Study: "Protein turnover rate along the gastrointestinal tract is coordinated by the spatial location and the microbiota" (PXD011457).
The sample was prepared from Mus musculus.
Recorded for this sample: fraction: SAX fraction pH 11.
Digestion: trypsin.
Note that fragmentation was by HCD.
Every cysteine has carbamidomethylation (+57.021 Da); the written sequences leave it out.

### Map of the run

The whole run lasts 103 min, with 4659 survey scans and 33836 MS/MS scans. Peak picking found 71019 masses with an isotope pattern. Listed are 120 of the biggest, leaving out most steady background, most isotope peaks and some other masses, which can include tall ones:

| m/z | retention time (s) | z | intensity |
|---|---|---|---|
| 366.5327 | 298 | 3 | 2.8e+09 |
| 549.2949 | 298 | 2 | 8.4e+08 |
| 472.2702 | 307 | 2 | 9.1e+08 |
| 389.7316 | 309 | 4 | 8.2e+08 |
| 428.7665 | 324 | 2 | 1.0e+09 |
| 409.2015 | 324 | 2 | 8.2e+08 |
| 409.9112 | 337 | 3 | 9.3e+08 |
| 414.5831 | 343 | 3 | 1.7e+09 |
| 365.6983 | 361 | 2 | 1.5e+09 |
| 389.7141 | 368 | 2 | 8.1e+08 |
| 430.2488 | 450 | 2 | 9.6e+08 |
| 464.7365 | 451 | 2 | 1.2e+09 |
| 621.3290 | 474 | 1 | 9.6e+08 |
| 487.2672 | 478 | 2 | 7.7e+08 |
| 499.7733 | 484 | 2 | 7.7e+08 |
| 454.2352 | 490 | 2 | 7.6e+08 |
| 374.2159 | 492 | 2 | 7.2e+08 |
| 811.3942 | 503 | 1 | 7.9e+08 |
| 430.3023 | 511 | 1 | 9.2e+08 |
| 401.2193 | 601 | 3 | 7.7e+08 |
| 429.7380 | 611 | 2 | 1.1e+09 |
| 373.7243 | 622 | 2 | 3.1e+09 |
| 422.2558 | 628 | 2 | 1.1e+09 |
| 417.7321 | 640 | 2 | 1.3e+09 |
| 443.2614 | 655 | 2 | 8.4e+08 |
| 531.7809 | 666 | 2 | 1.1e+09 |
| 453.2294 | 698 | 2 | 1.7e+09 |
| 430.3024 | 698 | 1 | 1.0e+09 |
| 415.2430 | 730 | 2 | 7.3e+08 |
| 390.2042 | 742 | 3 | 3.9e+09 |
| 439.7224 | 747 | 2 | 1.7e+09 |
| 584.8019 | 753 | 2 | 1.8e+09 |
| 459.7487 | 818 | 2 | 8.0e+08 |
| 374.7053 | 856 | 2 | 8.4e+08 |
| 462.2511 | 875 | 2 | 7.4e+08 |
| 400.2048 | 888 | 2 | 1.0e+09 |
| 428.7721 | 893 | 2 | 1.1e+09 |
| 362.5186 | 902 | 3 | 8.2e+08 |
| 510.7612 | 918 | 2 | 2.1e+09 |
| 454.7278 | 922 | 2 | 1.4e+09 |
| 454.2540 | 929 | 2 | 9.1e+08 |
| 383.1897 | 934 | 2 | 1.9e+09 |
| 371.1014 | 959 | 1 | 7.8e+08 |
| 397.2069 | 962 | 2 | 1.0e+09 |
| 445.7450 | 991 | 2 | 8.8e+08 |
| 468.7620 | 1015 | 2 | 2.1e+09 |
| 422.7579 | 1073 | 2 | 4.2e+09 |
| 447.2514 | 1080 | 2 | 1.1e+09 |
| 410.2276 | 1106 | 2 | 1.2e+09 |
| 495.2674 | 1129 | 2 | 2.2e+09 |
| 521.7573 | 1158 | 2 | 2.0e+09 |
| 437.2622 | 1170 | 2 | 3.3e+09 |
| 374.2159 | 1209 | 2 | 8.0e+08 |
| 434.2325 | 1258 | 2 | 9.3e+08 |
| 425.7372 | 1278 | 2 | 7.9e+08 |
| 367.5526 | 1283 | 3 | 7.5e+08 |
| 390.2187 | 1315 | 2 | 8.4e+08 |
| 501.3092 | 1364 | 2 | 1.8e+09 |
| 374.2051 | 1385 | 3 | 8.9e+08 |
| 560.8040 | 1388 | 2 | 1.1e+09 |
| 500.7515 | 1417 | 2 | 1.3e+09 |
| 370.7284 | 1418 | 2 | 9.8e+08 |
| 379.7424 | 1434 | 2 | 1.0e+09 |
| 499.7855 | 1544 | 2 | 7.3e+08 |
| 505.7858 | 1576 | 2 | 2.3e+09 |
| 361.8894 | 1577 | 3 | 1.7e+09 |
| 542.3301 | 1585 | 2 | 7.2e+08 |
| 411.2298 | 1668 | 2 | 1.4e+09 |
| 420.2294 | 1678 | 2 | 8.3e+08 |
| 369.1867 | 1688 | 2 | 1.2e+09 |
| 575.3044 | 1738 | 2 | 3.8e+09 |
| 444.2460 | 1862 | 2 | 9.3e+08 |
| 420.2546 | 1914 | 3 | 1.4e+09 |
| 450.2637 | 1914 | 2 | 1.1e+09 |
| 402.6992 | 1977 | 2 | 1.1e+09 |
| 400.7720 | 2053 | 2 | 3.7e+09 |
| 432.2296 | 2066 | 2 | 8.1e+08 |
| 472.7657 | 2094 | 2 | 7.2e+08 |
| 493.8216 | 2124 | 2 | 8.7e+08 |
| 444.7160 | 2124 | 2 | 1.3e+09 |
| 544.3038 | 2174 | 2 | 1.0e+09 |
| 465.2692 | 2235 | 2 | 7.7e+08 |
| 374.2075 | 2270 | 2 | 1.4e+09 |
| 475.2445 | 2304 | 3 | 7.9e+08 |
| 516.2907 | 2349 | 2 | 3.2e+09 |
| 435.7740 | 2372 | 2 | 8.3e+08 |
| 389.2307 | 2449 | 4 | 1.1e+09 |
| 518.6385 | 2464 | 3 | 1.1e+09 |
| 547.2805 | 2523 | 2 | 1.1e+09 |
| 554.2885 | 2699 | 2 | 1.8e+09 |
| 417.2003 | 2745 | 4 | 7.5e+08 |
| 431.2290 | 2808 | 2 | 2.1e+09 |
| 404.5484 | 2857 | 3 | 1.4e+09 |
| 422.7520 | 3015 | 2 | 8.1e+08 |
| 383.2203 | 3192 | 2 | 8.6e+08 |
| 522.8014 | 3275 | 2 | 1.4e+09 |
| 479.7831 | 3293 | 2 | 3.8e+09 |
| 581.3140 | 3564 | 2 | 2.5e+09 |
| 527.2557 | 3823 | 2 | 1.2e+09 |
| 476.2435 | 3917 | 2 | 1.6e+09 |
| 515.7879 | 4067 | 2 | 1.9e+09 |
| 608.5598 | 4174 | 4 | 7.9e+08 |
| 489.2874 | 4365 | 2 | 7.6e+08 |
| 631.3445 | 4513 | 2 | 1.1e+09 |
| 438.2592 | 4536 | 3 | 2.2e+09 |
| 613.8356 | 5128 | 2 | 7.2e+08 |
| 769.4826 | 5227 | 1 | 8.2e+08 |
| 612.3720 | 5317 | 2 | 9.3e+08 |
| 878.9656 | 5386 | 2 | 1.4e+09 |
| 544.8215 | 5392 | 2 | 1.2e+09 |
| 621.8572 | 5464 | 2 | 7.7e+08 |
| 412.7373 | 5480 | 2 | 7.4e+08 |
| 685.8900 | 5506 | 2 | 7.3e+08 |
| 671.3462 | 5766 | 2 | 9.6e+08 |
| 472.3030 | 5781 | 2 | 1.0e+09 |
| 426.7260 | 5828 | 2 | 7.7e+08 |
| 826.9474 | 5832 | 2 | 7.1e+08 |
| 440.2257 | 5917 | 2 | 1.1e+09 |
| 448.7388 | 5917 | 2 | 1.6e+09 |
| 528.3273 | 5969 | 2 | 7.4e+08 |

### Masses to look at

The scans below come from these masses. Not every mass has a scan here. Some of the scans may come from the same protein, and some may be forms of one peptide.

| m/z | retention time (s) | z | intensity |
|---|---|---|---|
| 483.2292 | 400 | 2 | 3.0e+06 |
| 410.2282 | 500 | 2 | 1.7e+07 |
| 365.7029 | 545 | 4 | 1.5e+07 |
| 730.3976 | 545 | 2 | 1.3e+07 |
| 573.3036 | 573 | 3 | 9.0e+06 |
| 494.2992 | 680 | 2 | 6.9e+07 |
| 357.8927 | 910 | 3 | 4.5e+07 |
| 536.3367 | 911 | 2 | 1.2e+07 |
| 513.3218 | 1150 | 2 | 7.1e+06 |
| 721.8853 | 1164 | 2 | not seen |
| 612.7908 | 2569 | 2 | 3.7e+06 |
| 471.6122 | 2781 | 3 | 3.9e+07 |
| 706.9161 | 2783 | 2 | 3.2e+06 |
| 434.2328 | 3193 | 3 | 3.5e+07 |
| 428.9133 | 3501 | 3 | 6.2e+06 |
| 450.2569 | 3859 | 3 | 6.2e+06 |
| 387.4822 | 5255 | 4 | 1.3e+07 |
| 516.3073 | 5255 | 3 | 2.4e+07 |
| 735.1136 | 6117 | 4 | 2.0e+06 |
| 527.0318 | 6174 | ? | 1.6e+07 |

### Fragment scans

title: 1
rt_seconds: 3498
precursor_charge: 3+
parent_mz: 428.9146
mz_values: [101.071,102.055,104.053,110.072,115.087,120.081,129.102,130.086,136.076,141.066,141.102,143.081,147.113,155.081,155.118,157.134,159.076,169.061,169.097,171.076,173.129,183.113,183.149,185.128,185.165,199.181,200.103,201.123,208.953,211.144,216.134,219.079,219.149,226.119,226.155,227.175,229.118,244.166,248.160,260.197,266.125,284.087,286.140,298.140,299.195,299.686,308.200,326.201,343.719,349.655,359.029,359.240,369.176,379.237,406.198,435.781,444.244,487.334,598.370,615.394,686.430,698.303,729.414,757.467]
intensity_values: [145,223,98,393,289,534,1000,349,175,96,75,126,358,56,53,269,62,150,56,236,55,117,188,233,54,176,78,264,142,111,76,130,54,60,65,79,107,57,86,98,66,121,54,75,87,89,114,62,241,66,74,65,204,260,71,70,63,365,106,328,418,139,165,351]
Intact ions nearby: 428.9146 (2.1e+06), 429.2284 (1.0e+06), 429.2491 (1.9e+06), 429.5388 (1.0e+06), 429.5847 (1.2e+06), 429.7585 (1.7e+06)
Assignments: y1 (147.11), y2 (260.20), y4 (487.33), y5 (615.39), y5(2+) (308.20), y6 (686.43), y6(2+) (343.72), y7 (757.47), y7(2+) (379.24), y8(2+) (435.78), y1-H2O (129.10), y1-NH3 (130.09), y5-NH3 (598.37), y5-NH3(2+) (299.69), b2-H2O (169.06), b3-H2O (284.09), a1 (102.06), a2 (159.08), GDL internal (286.14), Q immonium (101.07)
Rank 1: EGDLLAAQARLK (99%)
From: Prelamin-A/C (Lmna, P48678)

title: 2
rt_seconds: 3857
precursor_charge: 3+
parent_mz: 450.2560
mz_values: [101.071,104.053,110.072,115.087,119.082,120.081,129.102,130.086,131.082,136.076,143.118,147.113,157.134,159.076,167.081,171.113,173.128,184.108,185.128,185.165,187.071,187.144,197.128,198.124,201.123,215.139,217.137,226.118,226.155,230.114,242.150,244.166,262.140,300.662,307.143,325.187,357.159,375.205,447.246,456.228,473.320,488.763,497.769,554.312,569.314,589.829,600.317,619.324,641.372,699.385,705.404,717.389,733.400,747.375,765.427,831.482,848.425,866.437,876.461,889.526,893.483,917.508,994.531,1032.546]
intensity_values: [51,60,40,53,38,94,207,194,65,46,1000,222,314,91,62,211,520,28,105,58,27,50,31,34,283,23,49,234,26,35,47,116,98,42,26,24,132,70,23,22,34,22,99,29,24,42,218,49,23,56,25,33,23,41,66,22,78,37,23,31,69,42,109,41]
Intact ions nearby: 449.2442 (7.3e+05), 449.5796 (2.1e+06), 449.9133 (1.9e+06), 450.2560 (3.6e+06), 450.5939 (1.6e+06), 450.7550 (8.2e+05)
Assignments: y1 (147.11), y2 (262.14), y6 (765.43), y7 (893.48), y7(2+) (447.25), y8 (994.53), y8(2+) (497.77), y9(2+) (554.31), y10(2+) (589.83), b2 (171.11), b3 (242.15), y1-H2O (129.10), y1-NH3 (130.09), y7-NH3 (876.46), y8-H2O(2+) (488.76), a2 (143.12), Q immonium (101.07), Y immonium (136.08)
Rank 1: GIALTQARYLDK (99%)
From: Serine palmitoyltransferase 1 (Sptlc1, O35704)

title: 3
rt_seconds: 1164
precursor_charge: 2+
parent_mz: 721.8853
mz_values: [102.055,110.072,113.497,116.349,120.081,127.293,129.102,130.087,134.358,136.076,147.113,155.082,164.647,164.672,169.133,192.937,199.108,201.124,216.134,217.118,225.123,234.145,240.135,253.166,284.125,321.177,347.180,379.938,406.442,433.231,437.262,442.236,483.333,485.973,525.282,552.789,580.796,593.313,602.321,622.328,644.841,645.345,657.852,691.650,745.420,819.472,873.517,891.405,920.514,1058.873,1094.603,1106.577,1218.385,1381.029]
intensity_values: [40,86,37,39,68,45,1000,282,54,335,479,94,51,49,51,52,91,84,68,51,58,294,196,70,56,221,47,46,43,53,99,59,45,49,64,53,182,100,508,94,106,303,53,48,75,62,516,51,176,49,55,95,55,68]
Assignments: y1 (147.11), y2 (234.15), y3 (321.18), y8 (819.47), y9 (920.51), y10(2+) (525.28), y11 (1106.58), y12(2+) (602.32), b2 (240.14), y1-H2O (129.10), y1-NH3 (130.09), y2-H2O (216.13), y2-NH3 (217.12), y12-H2O(2+) (593.31), y13-NH3(2+) (657.85), b11-H2O(2+) (552.79), PGE internal (284.13), E immonium (102.06)
Rank 1: (pyro)-QKPGETSRALASSK (99%)
From: Activated RNA polymerase II transcriptional coactivator p15 (Sub1, P11031)

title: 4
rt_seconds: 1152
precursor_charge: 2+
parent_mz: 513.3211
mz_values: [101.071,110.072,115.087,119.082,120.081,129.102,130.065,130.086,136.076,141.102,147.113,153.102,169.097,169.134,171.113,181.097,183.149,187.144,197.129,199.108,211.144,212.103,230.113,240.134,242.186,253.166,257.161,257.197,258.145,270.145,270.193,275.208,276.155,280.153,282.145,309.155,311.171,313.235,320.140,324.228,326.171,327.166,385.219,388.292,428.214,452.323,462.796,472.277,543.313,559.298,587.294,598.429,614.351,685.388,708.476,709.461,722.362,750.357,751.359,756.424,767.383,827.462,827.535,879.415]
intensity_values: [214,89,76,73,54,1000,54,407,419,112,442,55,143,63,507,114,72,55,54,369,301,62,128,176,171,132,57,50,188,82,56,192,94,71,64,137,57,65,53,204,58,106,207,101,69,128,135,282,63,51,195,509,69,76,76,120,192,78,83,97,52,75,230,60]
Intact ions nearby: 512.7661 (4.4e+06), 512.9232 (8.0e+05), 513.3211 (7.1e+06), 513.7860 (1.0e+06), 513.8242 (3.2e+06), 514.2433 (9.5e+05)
Assignments: y1 (147.11), y2 (275.21), y3 (388.29), y5 (598.43), y7 (827.54), y8(2+) (462.80), b2 (199.11), b4 (428.21), y1-H2O (129.10), y1-NH3 (130.09), y2-H2O (257.20), y6-NH3 (709.46), b2-H2O (181.10), b3-H2O (282.15), a2 (171.11), PTQ-H2O internal (309.16), PLL internal (324.23), PTQ internal (327.17), PLLK internal (452.32), Q immonium (101.07)
Rank 1: TPTQPLLKK (99%)
From: Solute carrier family 12 member 2 (Slc12a2, P55012)
Probable second peptide in the scan: TPAAAAAPVEK, charge 2, m/z 513.29; its peaks: b3 (270.15), y2 (276.16), y4 (472.28), y5 (543.31), y6 (614.35), y7 (685.39), y8 (756.42), y9 (827.46)

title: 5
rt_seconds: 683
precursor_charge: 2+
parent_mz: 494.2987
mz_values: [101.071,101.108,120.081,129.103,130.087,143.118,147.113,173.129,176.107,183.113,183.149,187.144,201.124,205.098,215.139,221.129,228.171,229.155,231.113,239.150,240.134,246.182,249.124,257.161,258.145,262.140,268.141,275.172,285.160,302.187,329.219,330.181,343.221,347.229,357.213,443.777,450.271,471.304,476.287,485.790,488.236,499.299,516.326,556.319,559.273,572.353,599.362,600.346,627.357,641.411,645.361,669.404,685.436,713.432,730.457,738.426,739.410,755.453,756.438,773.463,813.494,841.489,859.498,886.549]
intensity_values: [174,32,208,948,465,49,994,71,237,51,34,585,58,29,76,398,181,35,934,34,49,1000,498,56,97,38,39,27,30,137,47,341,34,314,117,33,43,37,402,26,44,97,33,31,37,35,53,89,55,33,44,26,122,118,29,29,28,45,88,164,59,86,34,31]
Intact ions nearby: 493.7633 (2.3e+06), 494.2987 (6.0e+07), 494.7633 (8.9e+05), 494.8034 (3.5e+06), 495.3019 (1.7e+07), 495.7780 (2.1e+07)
Assignments: y1 (147.11), y2 (275.17), y6 (773.46), y7 (886.55), y7(2+) (443.78), b2 (215.14), b4 (499.30), b5 (600.35), b6 (713.43), b7 (841.49), y1-H2O (129.10), y1-NH3 (130.09), y2-H2O (257.16), y2-NH3 (258.15), y6-H2O (755.45), y6-NH3 (756.44), a2 (187.14), a4 (471.30), a5 (572.35), a6 (685.44), a7 (813.49), p-NH3(2+) (485.79), Q immonium (101.07), K immonium (101.11)
Rank 1: TLQRTLQK (90%)
From: U4/U6 small nuclear ribonucleoprotein Prp31 (Prpf31, Q8CCF0)

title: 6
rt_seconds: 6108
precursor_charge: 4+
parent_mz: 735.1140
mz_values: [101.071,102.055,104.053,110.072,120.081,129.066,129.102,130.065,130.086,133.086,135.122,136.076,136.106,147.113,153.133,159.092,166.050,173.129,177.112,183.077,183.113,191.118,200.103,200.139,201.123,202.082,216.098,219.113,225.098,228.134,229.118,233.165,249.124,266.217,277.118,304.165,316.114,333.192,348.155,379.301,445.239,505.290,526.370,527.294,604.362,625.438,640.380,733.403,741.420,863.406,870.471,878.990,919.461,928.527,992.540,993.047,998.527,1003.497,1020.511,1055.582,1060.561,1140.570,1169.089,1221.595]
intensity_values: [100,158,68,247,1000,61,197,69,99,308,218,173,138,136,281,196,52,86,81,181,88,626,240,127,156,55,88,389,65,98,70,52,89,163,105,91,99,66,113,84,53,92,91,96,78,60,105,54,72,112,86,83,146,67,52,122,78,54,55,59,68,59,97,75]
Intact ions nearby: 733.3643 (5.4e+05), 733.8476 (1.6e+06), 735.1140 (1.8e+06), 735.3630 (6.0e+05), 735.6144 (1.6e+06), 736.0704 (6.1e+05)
Assignments: y1 (147.11), y4 (505.29), y5 (604.36), y6 (733.40), y8 (919.46), y9 (1020.51), y11 (1221.60), y20(2+) (1060.56), y21(2+) (1140.57), y22(2+) (1169.09), b2 (200.10), y1-H2O (129.10), y1-NH3 (130.09), y9-NH3 (1003.50), b2-NH3 (183.08), Q immonium (101.07), E immonium (102.06), M immonium (104.05), W immonium (159.09)
Rank 1: AQNTWGCGSSLRTALINSTGEEVAMRK (90%)
From: Prelamin-A/C (Lmna, P48678)

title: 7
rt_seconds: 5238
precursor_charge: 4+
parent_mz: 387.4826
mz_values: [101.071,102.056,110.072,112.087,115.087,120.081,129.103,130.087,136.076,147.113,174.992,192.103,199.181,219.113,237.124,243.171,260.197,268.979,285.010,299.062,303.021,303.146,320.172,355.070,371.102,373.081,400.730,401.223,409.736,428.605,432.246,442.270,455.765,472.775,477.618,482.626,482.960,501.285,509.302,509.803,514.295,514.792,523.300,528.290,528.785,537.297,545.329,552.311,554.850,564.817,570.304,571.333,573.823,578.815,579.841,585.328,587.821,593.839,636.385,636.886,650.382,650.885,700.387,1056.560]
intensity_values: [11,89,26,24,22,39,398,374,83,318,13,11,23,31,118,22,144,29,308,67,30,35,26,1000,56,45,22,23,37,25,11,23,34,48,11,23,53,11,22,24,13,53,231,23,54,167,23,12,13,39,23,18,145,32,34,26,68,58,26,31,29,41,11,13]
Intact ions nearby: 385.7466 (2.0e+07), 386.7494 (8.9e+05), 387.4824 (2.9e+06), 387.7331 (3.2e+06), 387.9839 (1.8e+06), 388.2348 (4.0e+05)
Assignments: y1 (147.11), y2 (260.20), y11(3+) (482.63), b6(2+) (409.74), b8(2+) (523.30), b9(2+) (587.82), y1-H2O (129.10), y1-NH3 (130.09), y2-NH3 (243.17), y9-H2O(2+) (554.85), b6-H2O(2+) (400.73), b6-NH3(2+) (401.22), b8-H2O(2+) (514.30), b8-NH3(2+) (514.79), b9-H2O(2+) (578.82), a2 (237.12), Q immonium (101.07), E immonium (102.06), R-NH3 immonium (112.09), Y immonium (136.08)
Rank 1: TYRQIRLNELLK (99%)
From: Solute carrier family 12 member 2 (Slc12a2, P55012)

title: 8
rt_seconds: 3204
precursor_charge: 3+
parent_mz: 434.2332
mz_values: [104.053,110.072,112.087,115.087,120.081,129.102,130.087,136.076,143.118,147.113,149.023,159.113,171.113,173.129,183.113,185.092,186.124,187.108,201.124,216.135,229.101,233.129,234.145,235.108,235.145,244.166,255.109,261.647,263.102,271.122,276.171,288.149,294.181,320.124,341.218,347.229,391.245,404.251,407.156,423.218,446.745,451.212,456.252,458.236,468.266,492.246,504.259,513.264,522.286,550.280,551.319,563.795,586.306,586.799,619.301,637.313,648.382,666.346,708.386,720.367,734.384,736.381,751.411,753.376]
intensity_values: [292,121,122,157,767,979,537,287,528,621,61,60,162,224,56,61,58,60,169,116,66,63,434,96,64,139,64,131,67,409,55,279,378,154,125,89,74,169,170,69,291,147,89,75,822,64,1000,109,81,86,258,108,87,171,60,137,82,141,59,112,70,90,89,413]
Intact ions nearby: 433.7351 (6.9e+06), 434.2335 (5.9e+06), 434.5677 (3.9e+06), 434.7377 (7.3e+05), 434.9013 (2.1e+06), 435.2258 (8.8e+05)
Assignments: y1 (147.11), y2 (294.18), y6 (751.41), b2 (288.15), b3 (451.21), b4 (550.28), b5 (637.31), b6 (736.38), b7(2+) (446.75), b8(2+) (504.26), y1-H2O (129.10), y1-NH3 (130.09), y2-H2O (276.17), y6-NH3 (734.38), b2-NH3 (271.12), b5-H2O (619.30), a3 (423.22), a4 (522.29), a6 (708.39), VS-CO internal (159.11), VS internal (187.11), DF-CO internal (235.11), DF internal (263.10), SVRD internal (458.24), M immonium (104.05), R-NH3 immonium (112.09), F immonium (120.08), Y immonium (136.08)
Rank 1: MRYVSVRDFK (99%)
From: Activated RNA polymerase II transcriptional coactivator p15 (Sub1, P11031)

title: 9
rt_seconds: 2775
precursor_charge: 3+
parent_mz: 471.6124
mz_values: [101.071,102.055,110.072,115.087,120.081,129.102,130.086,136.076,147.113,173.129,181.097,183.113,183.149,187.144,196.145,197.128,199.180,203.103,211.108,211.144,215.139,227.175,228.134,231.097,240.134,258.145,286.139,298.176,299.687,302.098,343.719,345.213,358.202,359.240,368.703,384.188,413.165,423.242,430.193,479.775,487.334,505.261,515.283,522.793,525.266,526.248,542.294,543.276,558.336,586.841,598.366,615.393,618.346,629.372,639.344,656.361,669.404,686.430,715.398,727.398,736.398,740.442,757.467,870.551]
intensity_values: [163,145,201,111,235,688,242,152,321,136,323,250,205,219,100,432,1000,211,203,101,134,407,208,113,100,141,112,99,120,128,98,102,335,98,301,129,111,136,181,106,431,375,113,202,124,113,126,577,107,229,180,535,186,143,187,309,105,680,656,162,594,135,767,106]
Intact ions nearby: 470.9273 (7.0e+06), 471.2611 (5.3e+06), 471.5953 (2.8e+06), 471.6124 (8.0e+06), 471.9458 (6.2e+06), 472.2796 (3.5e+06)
Against scan 1, this peptide measures about 128.09 Da heavier. Recurring here: that scan's y1, y4, y5, y6, y6(2+) and y7.
Assignments: y1 (147.11), y4 (487.33), y5 (615.39), y6 (686.43), y6(2+) (343.72), y7 (757.47), y8 (870.55), b2 (258.15), b4 (430.19), b5 (543.28), b6 (656.36), b7 (727.40), y1-H2O (129.10), y1-NH3 (130.09), y5-NH3 (598.37), y5-NH3(2+) (299.69), y6-NH3 (669.40), y7-NH3 (740.44), b2-H2O (240.13), b4-NH3 (413.17), b5-H2O (525.27), b5-NH3 (526.25), a5 (515.28), GDL internal (286.14), EGD internal (302.10), Q immonium (101.07), E immonium (102.06)
Rank 1: KEGDLLAAQARLK (99%)
From: Prelamin-A/C (Lmna, P48678)

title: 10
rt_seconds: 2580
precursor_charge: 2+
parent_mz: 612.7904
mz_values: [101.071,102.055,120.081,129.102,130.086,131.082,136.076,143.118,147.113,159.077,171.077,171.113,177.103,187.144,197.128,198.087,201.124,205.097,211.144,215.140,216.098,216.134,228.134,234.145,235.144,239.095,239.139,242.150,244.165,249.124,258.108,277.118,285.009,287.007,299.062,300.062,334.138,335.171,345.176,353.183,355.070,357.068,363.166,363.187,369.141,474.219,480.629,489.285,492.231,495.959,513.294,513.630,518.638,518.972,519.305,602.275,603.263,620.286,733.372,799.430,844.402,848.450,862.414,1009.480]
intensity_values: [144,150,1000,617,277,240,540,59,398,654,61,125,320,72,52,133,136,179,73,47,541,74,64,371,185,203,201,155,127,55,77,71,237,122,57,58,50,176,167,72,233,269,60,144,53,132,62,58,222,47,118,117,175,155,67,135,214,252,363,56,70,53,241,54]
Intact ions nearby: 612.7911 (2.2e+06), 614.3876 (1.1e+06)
Assignments: y1 (147.11), y2 (234.15), y3 (363.19), y4 (492.23), y5 (620.29), y6 (733.37), y7 (862.41), y8 (1009.48), b2 (159.08), b3 (216.10), b4 (363.17), y1-H2O (129.10), y1-NH3 (130.09), y2-H2O (216.13), y3-H2O (345.18), y4-H2O (474.22), y5-H2O (602.28), y5-NH3 (603.26), y7-H2O (844.40), b3-H2O (198.09), a2 (131.08), a4 (335.17), GF-CO internal (177.10), GF internal (205.10), IQ internal (242.15), FE-CO internal (249.12), QE internal (258.11), FE internal (277.12), GFE internal (334.14), Q immonium (101.07), E immonium (102.06), F immonium (120.08)
Rank 1: TGGFEIQEESK (99%)
From: Protein mono-ADP-ribosyltransferase PARP9 (Parp9, Q8CAS9)

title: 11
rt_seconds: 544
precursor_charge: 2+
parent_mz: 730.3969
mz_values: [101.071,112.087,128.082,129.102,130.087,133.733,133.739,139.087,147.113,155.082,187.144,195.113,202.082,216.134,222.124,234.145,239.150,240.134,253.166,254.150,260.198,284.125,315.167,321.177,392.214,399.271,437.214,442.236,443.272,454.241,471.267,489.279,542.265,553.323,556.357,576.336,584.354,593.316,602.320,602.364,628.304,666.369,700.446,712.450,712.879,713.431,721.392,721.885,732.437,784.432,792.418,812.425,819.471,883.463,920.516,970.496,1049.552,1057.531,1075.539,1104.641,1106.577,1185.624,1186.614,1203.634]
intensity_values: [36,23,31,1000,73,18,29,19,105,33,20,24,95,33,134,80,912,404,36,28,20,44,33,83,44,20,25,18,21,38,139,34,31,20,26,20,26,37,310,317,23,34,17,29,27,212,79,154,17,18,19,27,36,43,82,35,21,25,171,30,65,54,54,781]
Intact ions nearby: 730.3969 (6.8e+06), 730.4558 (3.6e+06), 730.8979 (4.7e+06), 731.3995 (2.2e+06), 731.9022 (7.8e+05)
Against scan 3, this peptide measures about 17.02 Da heavier. Recurring here: scan 3's y1, y2, y3, y8, y9, y11 and y12(2+).
Assignments: y1 (147.11), y2 (234.15), y3 (321.18), y4 (392.21), y6 (576.34), y7 (732.44), y8 (819.47), y9 (920.52), y10 (1049.55), y11 (1106.58), y12 (1203.63), y12(2+) (602.32), y13(2+) (666.37), y1-H2O (129.10), y1-NH3 (130.09), y2-H2O (216.13), y12-H2O (1185.62), y12-NH3 (1186.61), y12-H2O(2+) (593.32), b2-H2O (239.15), b2-NH3 (240.13), a1 (101.07), p-H2O(2+) (721.39), p-NH3(2+) (721.89), PG internal (155.08), PGE internal (284.13), PGETSR internal (628.30), R-NH3 immonium (112.09)
Rank 1: QKPGETSRALASSK (99%)
From: Activated RNA polymerase II transcriptional coactivator p15 (Sub1, P11031)

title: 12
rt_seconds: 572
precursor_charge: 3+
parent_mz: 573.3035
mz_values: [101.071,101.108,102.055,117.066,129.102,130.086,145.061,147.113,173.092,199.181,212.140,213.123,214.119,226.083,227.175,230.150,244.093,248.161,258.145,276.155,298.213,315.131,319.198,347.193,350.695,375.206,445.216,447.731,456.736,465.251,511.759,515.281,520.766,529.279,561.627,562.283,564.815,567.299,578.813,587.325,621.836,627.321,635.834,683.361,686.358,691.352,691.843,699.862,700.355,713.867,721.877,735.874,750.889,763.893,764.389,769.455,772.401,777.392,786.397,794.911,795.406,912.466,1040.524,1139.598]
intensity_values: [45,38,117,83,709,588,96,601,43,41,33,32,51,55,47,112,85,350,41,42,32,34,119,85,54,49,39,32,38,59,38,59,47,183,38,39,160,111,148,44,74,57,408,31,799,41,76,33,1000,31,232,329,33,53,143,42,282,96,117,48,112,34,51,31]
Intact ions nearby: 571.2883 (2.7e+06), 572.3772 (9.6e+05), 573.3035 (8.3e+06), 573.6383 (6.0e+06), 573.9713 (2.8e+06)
Assignments: y1 (147.11), y2 (248.16), y3 (319.20), y5 (562.28), b2 (145.06), b5 (445.22), b7(2+) (350.70), b9(2+) (465.25), b10(2+) (529.28), b11(2+) (578.81), b12(2+) (635.83), b13(2+) (700.36), b14(2+) (735.87), b15(2+) (786.40), y1-H2O (129.10), y1-NH3 (130.09), y2-H2O (230.15), b7-NH3 (683.36), b9-NH3 (912.47), b9-NH3(2+) (456.74), b10-NH3 (1040.52), b10-NH3(2+) (520.77), b11-NH3 (1139.60), b12-NH3(2+) (627.32), b13-H2O(2+) (691.35), b13-NH3(2+) (691.84), b15-H2O(2+) (777.39), a2 (117.07), p-H2O(3+) (567.30), AT internal (173.09), VN internal (214.12), NE-H2O internal (226.08), NE internal (244.09), NEA internal (315.13), Q immonium (101.07), K immonium (101.11), E immonium (102.06)
Rank 1: SGSGRVRQTQVNEATK (99%)
From: U4/U6 small nuclear ribonucleoprotein Prp31 (Prpf31, Q8CCF0)

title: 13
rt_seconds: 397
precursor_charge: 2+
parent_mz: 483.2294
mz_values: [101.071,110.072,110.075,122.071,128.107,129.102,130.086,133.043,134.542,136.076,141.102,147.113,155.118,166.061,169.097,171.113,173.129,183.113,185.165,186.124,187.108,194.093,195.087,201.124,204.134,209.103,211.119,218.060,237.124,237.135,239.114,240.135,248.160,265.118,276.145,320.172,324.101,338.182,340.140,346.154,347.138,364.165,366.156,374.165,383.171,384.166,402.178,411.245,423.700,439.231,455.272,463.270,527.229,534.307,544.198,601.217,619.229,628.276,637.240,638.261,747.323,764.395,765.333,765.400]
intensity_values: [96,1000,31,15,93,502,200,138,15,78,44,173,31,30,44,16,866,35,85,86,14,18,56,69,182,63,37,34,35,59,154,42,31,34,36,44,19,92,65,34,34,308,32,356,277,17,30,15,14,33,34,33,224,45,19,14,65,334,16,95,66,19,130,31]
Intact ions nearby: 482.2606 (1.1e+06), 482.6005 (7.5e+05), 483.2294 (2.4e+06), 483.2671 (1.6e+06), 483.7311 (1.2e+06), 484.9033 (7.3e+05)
Assignments: y1 (147.11), y2 (204.13), y3 (364.17), y4 (527.23), y5 (628.28), y6 (765.33), y6(2+) (383.17), b2 (201.12), b3 (338.18), b4 (439.23), y1-H2O (129.10), y1-NH3 (130.09), y2-H2O (186.12), y2-NH3 (187.11), y3-H2O (346.15), y3-NH3 (347.14), y6-H2O (747.32), y6-H2O(2+) (374.17), y7-H2O(2+) (423.70), b2-H2O (183.11), b3-H2O (320.17), a2 (173.13), HT-CO internal (211.12), CG internal (218.06), TY-CO internal (237.12), VH internal (237.14), HT internal (239.11), TY internal (265.12), YC internal (324.10), HTY-H2O internal (384.17), HTY internal (402.18), H immonium (110.07), C(cam) immonium (133.04), Y immonium (136.08)
Rank 1: TVHTYCGK (99%)
From: Glucoside xylosyltransferase 1 (Gxylt1, Q3UHH8)

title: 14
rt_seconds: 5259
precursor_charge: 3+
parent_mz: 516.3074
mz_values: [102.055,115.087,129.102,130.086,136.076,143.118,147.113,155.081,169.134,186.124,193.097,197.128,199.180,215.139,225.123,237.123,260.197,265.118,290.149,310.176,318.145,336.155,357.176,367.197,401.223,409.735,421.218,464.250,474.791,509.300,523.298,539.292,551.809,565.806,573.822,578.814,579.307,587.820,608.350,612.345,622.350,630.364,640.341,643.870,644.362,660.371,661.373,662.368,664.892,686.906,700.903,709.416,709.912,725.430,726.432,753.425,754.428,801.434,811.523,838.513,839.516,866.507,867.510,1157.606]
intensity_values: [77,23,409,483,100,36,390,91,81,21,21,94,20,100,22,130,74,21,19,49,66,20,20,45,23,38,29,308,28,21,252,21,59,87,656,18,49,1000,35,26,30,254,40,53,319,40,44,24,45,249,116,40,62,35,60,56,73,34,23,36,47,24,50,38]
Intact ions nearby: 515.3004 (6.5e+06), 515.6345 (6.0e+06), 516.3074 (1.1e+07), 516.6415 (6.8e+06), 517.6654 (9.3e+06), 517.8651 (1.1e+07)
Same neutral mass as scan 7, in a different charge state and at about the same time. The peaks in common include scan 7's b6(2+), b8(2+), b9(2+), y1 and y2.
Assignments: y1 (147.11), y2 (260.20), b2 (265.12), b3 (421.22), b5 (662.37), b6(2+) (409.74), b8(2+) (523.30), b9(2+) (587.82), b10(2+) (644.36), b11(2+) (700.90), y1-H2O (129.10), y1-NH3 (130.09), b6-NH3 (801.43), b6-NH3(2+) (401.22), b9-NH3 (1157.61), b9-H2O(2+) (578.81), b9-NH3(2+) (579.31), a2 (237.12), LNE internal (357.18), E immonium (102.06), Y immonium (136.08)
Rank 1: TYRQIRLNELLK (99%)
From: Solute carrier family 12 member 2 (Slc12a2, P55012)

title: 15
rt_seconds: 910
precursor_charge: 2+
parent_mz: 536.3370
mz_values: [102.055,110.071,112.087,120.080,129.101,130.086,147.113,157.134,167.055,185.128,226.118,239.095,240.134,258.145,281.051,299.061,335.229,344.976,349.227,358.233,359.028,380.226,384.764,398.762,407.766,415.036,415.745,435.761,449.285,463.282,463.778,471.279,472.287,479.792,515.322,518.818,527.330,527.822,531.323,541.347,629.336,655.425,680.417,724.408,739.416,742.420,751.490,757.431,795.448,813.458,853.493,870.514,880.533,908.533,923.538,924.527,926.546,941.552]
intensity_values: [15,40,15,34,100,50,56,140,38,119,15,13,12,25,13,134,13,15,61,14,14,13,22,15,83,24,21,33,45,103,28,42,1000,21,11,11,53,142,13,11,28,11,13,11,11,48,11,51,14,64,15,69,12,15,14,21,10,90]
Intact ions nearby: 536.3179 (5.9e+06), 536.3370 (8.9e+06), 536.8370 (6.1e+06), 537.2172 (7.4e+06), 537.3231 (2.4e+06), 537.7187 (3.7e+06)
Assignments: y1 (147.11), y4 (531.32), y8(2+) (479.79), b2 (185.13), b5 (541.35), b6(2+) (349.23), b7(2+) (398.76), b8(2+) (463.28), y1-H2O (129.10), y1-NH3 (130.09), y2-H2O (258.15), y6-NH3 (757.43), y7-NH3 (870.51), y7-NH3(2+) (435.76), y8-NH3 (941.55), y8-NH3(2+) (471.28), b6-NH3 (680.42), b8-NH3 (908.53), a2 (157.13), p-H2O(2+) (527.33), p-NH3(2+) (527.82), E immonium (102.06), R-NH3 immonium (112.09)
Rank 1: IALSRRVEK (99%)
From: Eukaryotic translation initiation factor 2 subunit 3, X-linked (Eif2s3x, Q9Z0N1) (or a close relative)

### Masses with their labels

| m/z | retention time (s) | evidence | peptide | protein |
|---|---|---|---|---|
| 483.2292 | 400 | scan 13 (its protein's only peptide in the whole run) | TVHTYCGK | Gxylt1 (rests on one peptide) |
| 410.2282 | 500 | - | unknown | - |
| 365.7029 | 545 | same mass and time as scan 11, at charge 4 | QKPGETSRALASSK | Sub1 |
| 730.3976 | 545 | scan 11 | QKPGETSRALASSK | Sub1 |
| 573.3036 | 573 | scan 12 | SGSGRVRQTQVNEATK | Prpf31 |
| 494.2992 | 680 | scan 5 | TLQRTLQK | Prpf31 |
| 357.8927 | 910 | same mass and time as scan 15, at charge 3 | IALSRRVEK | Eif2s3x (or a close relative) |
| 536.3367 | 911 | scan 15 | IALSRRVEK | Eif2s3x (or a close relative) |
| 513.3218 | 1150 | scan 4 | TPTQPLLKK | Slc12a2 |
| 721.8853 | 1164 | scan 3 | (pyro)-QKPGETSRALASSK | Sub1 |
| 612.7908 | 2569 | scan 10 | TGGFEIQEESK | Parp9 |
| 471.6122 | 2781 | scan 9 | KEGDLLAAQARLK | Lmna |
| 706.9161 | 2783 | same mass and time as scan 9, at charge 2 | KEGDLLAAQARLK | Lmna |
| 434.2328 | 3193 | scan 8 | MRYVSVRDFK | Sub1 |
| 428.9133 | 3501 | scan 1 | EGDLLAAQARLK | Lmna |
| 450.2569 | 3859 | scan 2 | GIALTQARYLDK | Sptlc1 |
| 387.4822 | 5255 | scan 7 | TYRQIRLNELLK | Slc12a2 |
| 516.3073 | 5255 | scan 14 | TYRQIRLNELLK | Slc12a2 |
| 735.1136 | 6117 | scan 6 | AQNTWGCGSSLRTALINSTGEEVAMRK | Lmna |
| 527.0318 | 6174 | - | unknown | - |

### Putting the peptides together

- Scans 1, 6 and 9: 3 peptides of Prelamin-A/C (Lmna, P48678). These scans cover residues 123-135 and 516-542 of its 665 residues.
- Scans 3, 8 and 11: 2 peptides of Activated RNA polymerase II transcriptional coactivator p15 (Sub1, P11031). These scans cover residues 40-53 and 69-78 of its 127 residues.
- Scans 4, 7 and 14: 2 peptides of Solute carrier family 12 member 2 (Slc12a2, P55012). These scans cover residues 977-985 and 1139-1150 of its 1205 residues.
- Scans 5 and 12: 2 peptides of U4/U6 small nuclear ribonucleoprotein Prp31 (Prpf31, Q8CCF0). These scans cover residues 402-417 and 423-430 of its 499 residues.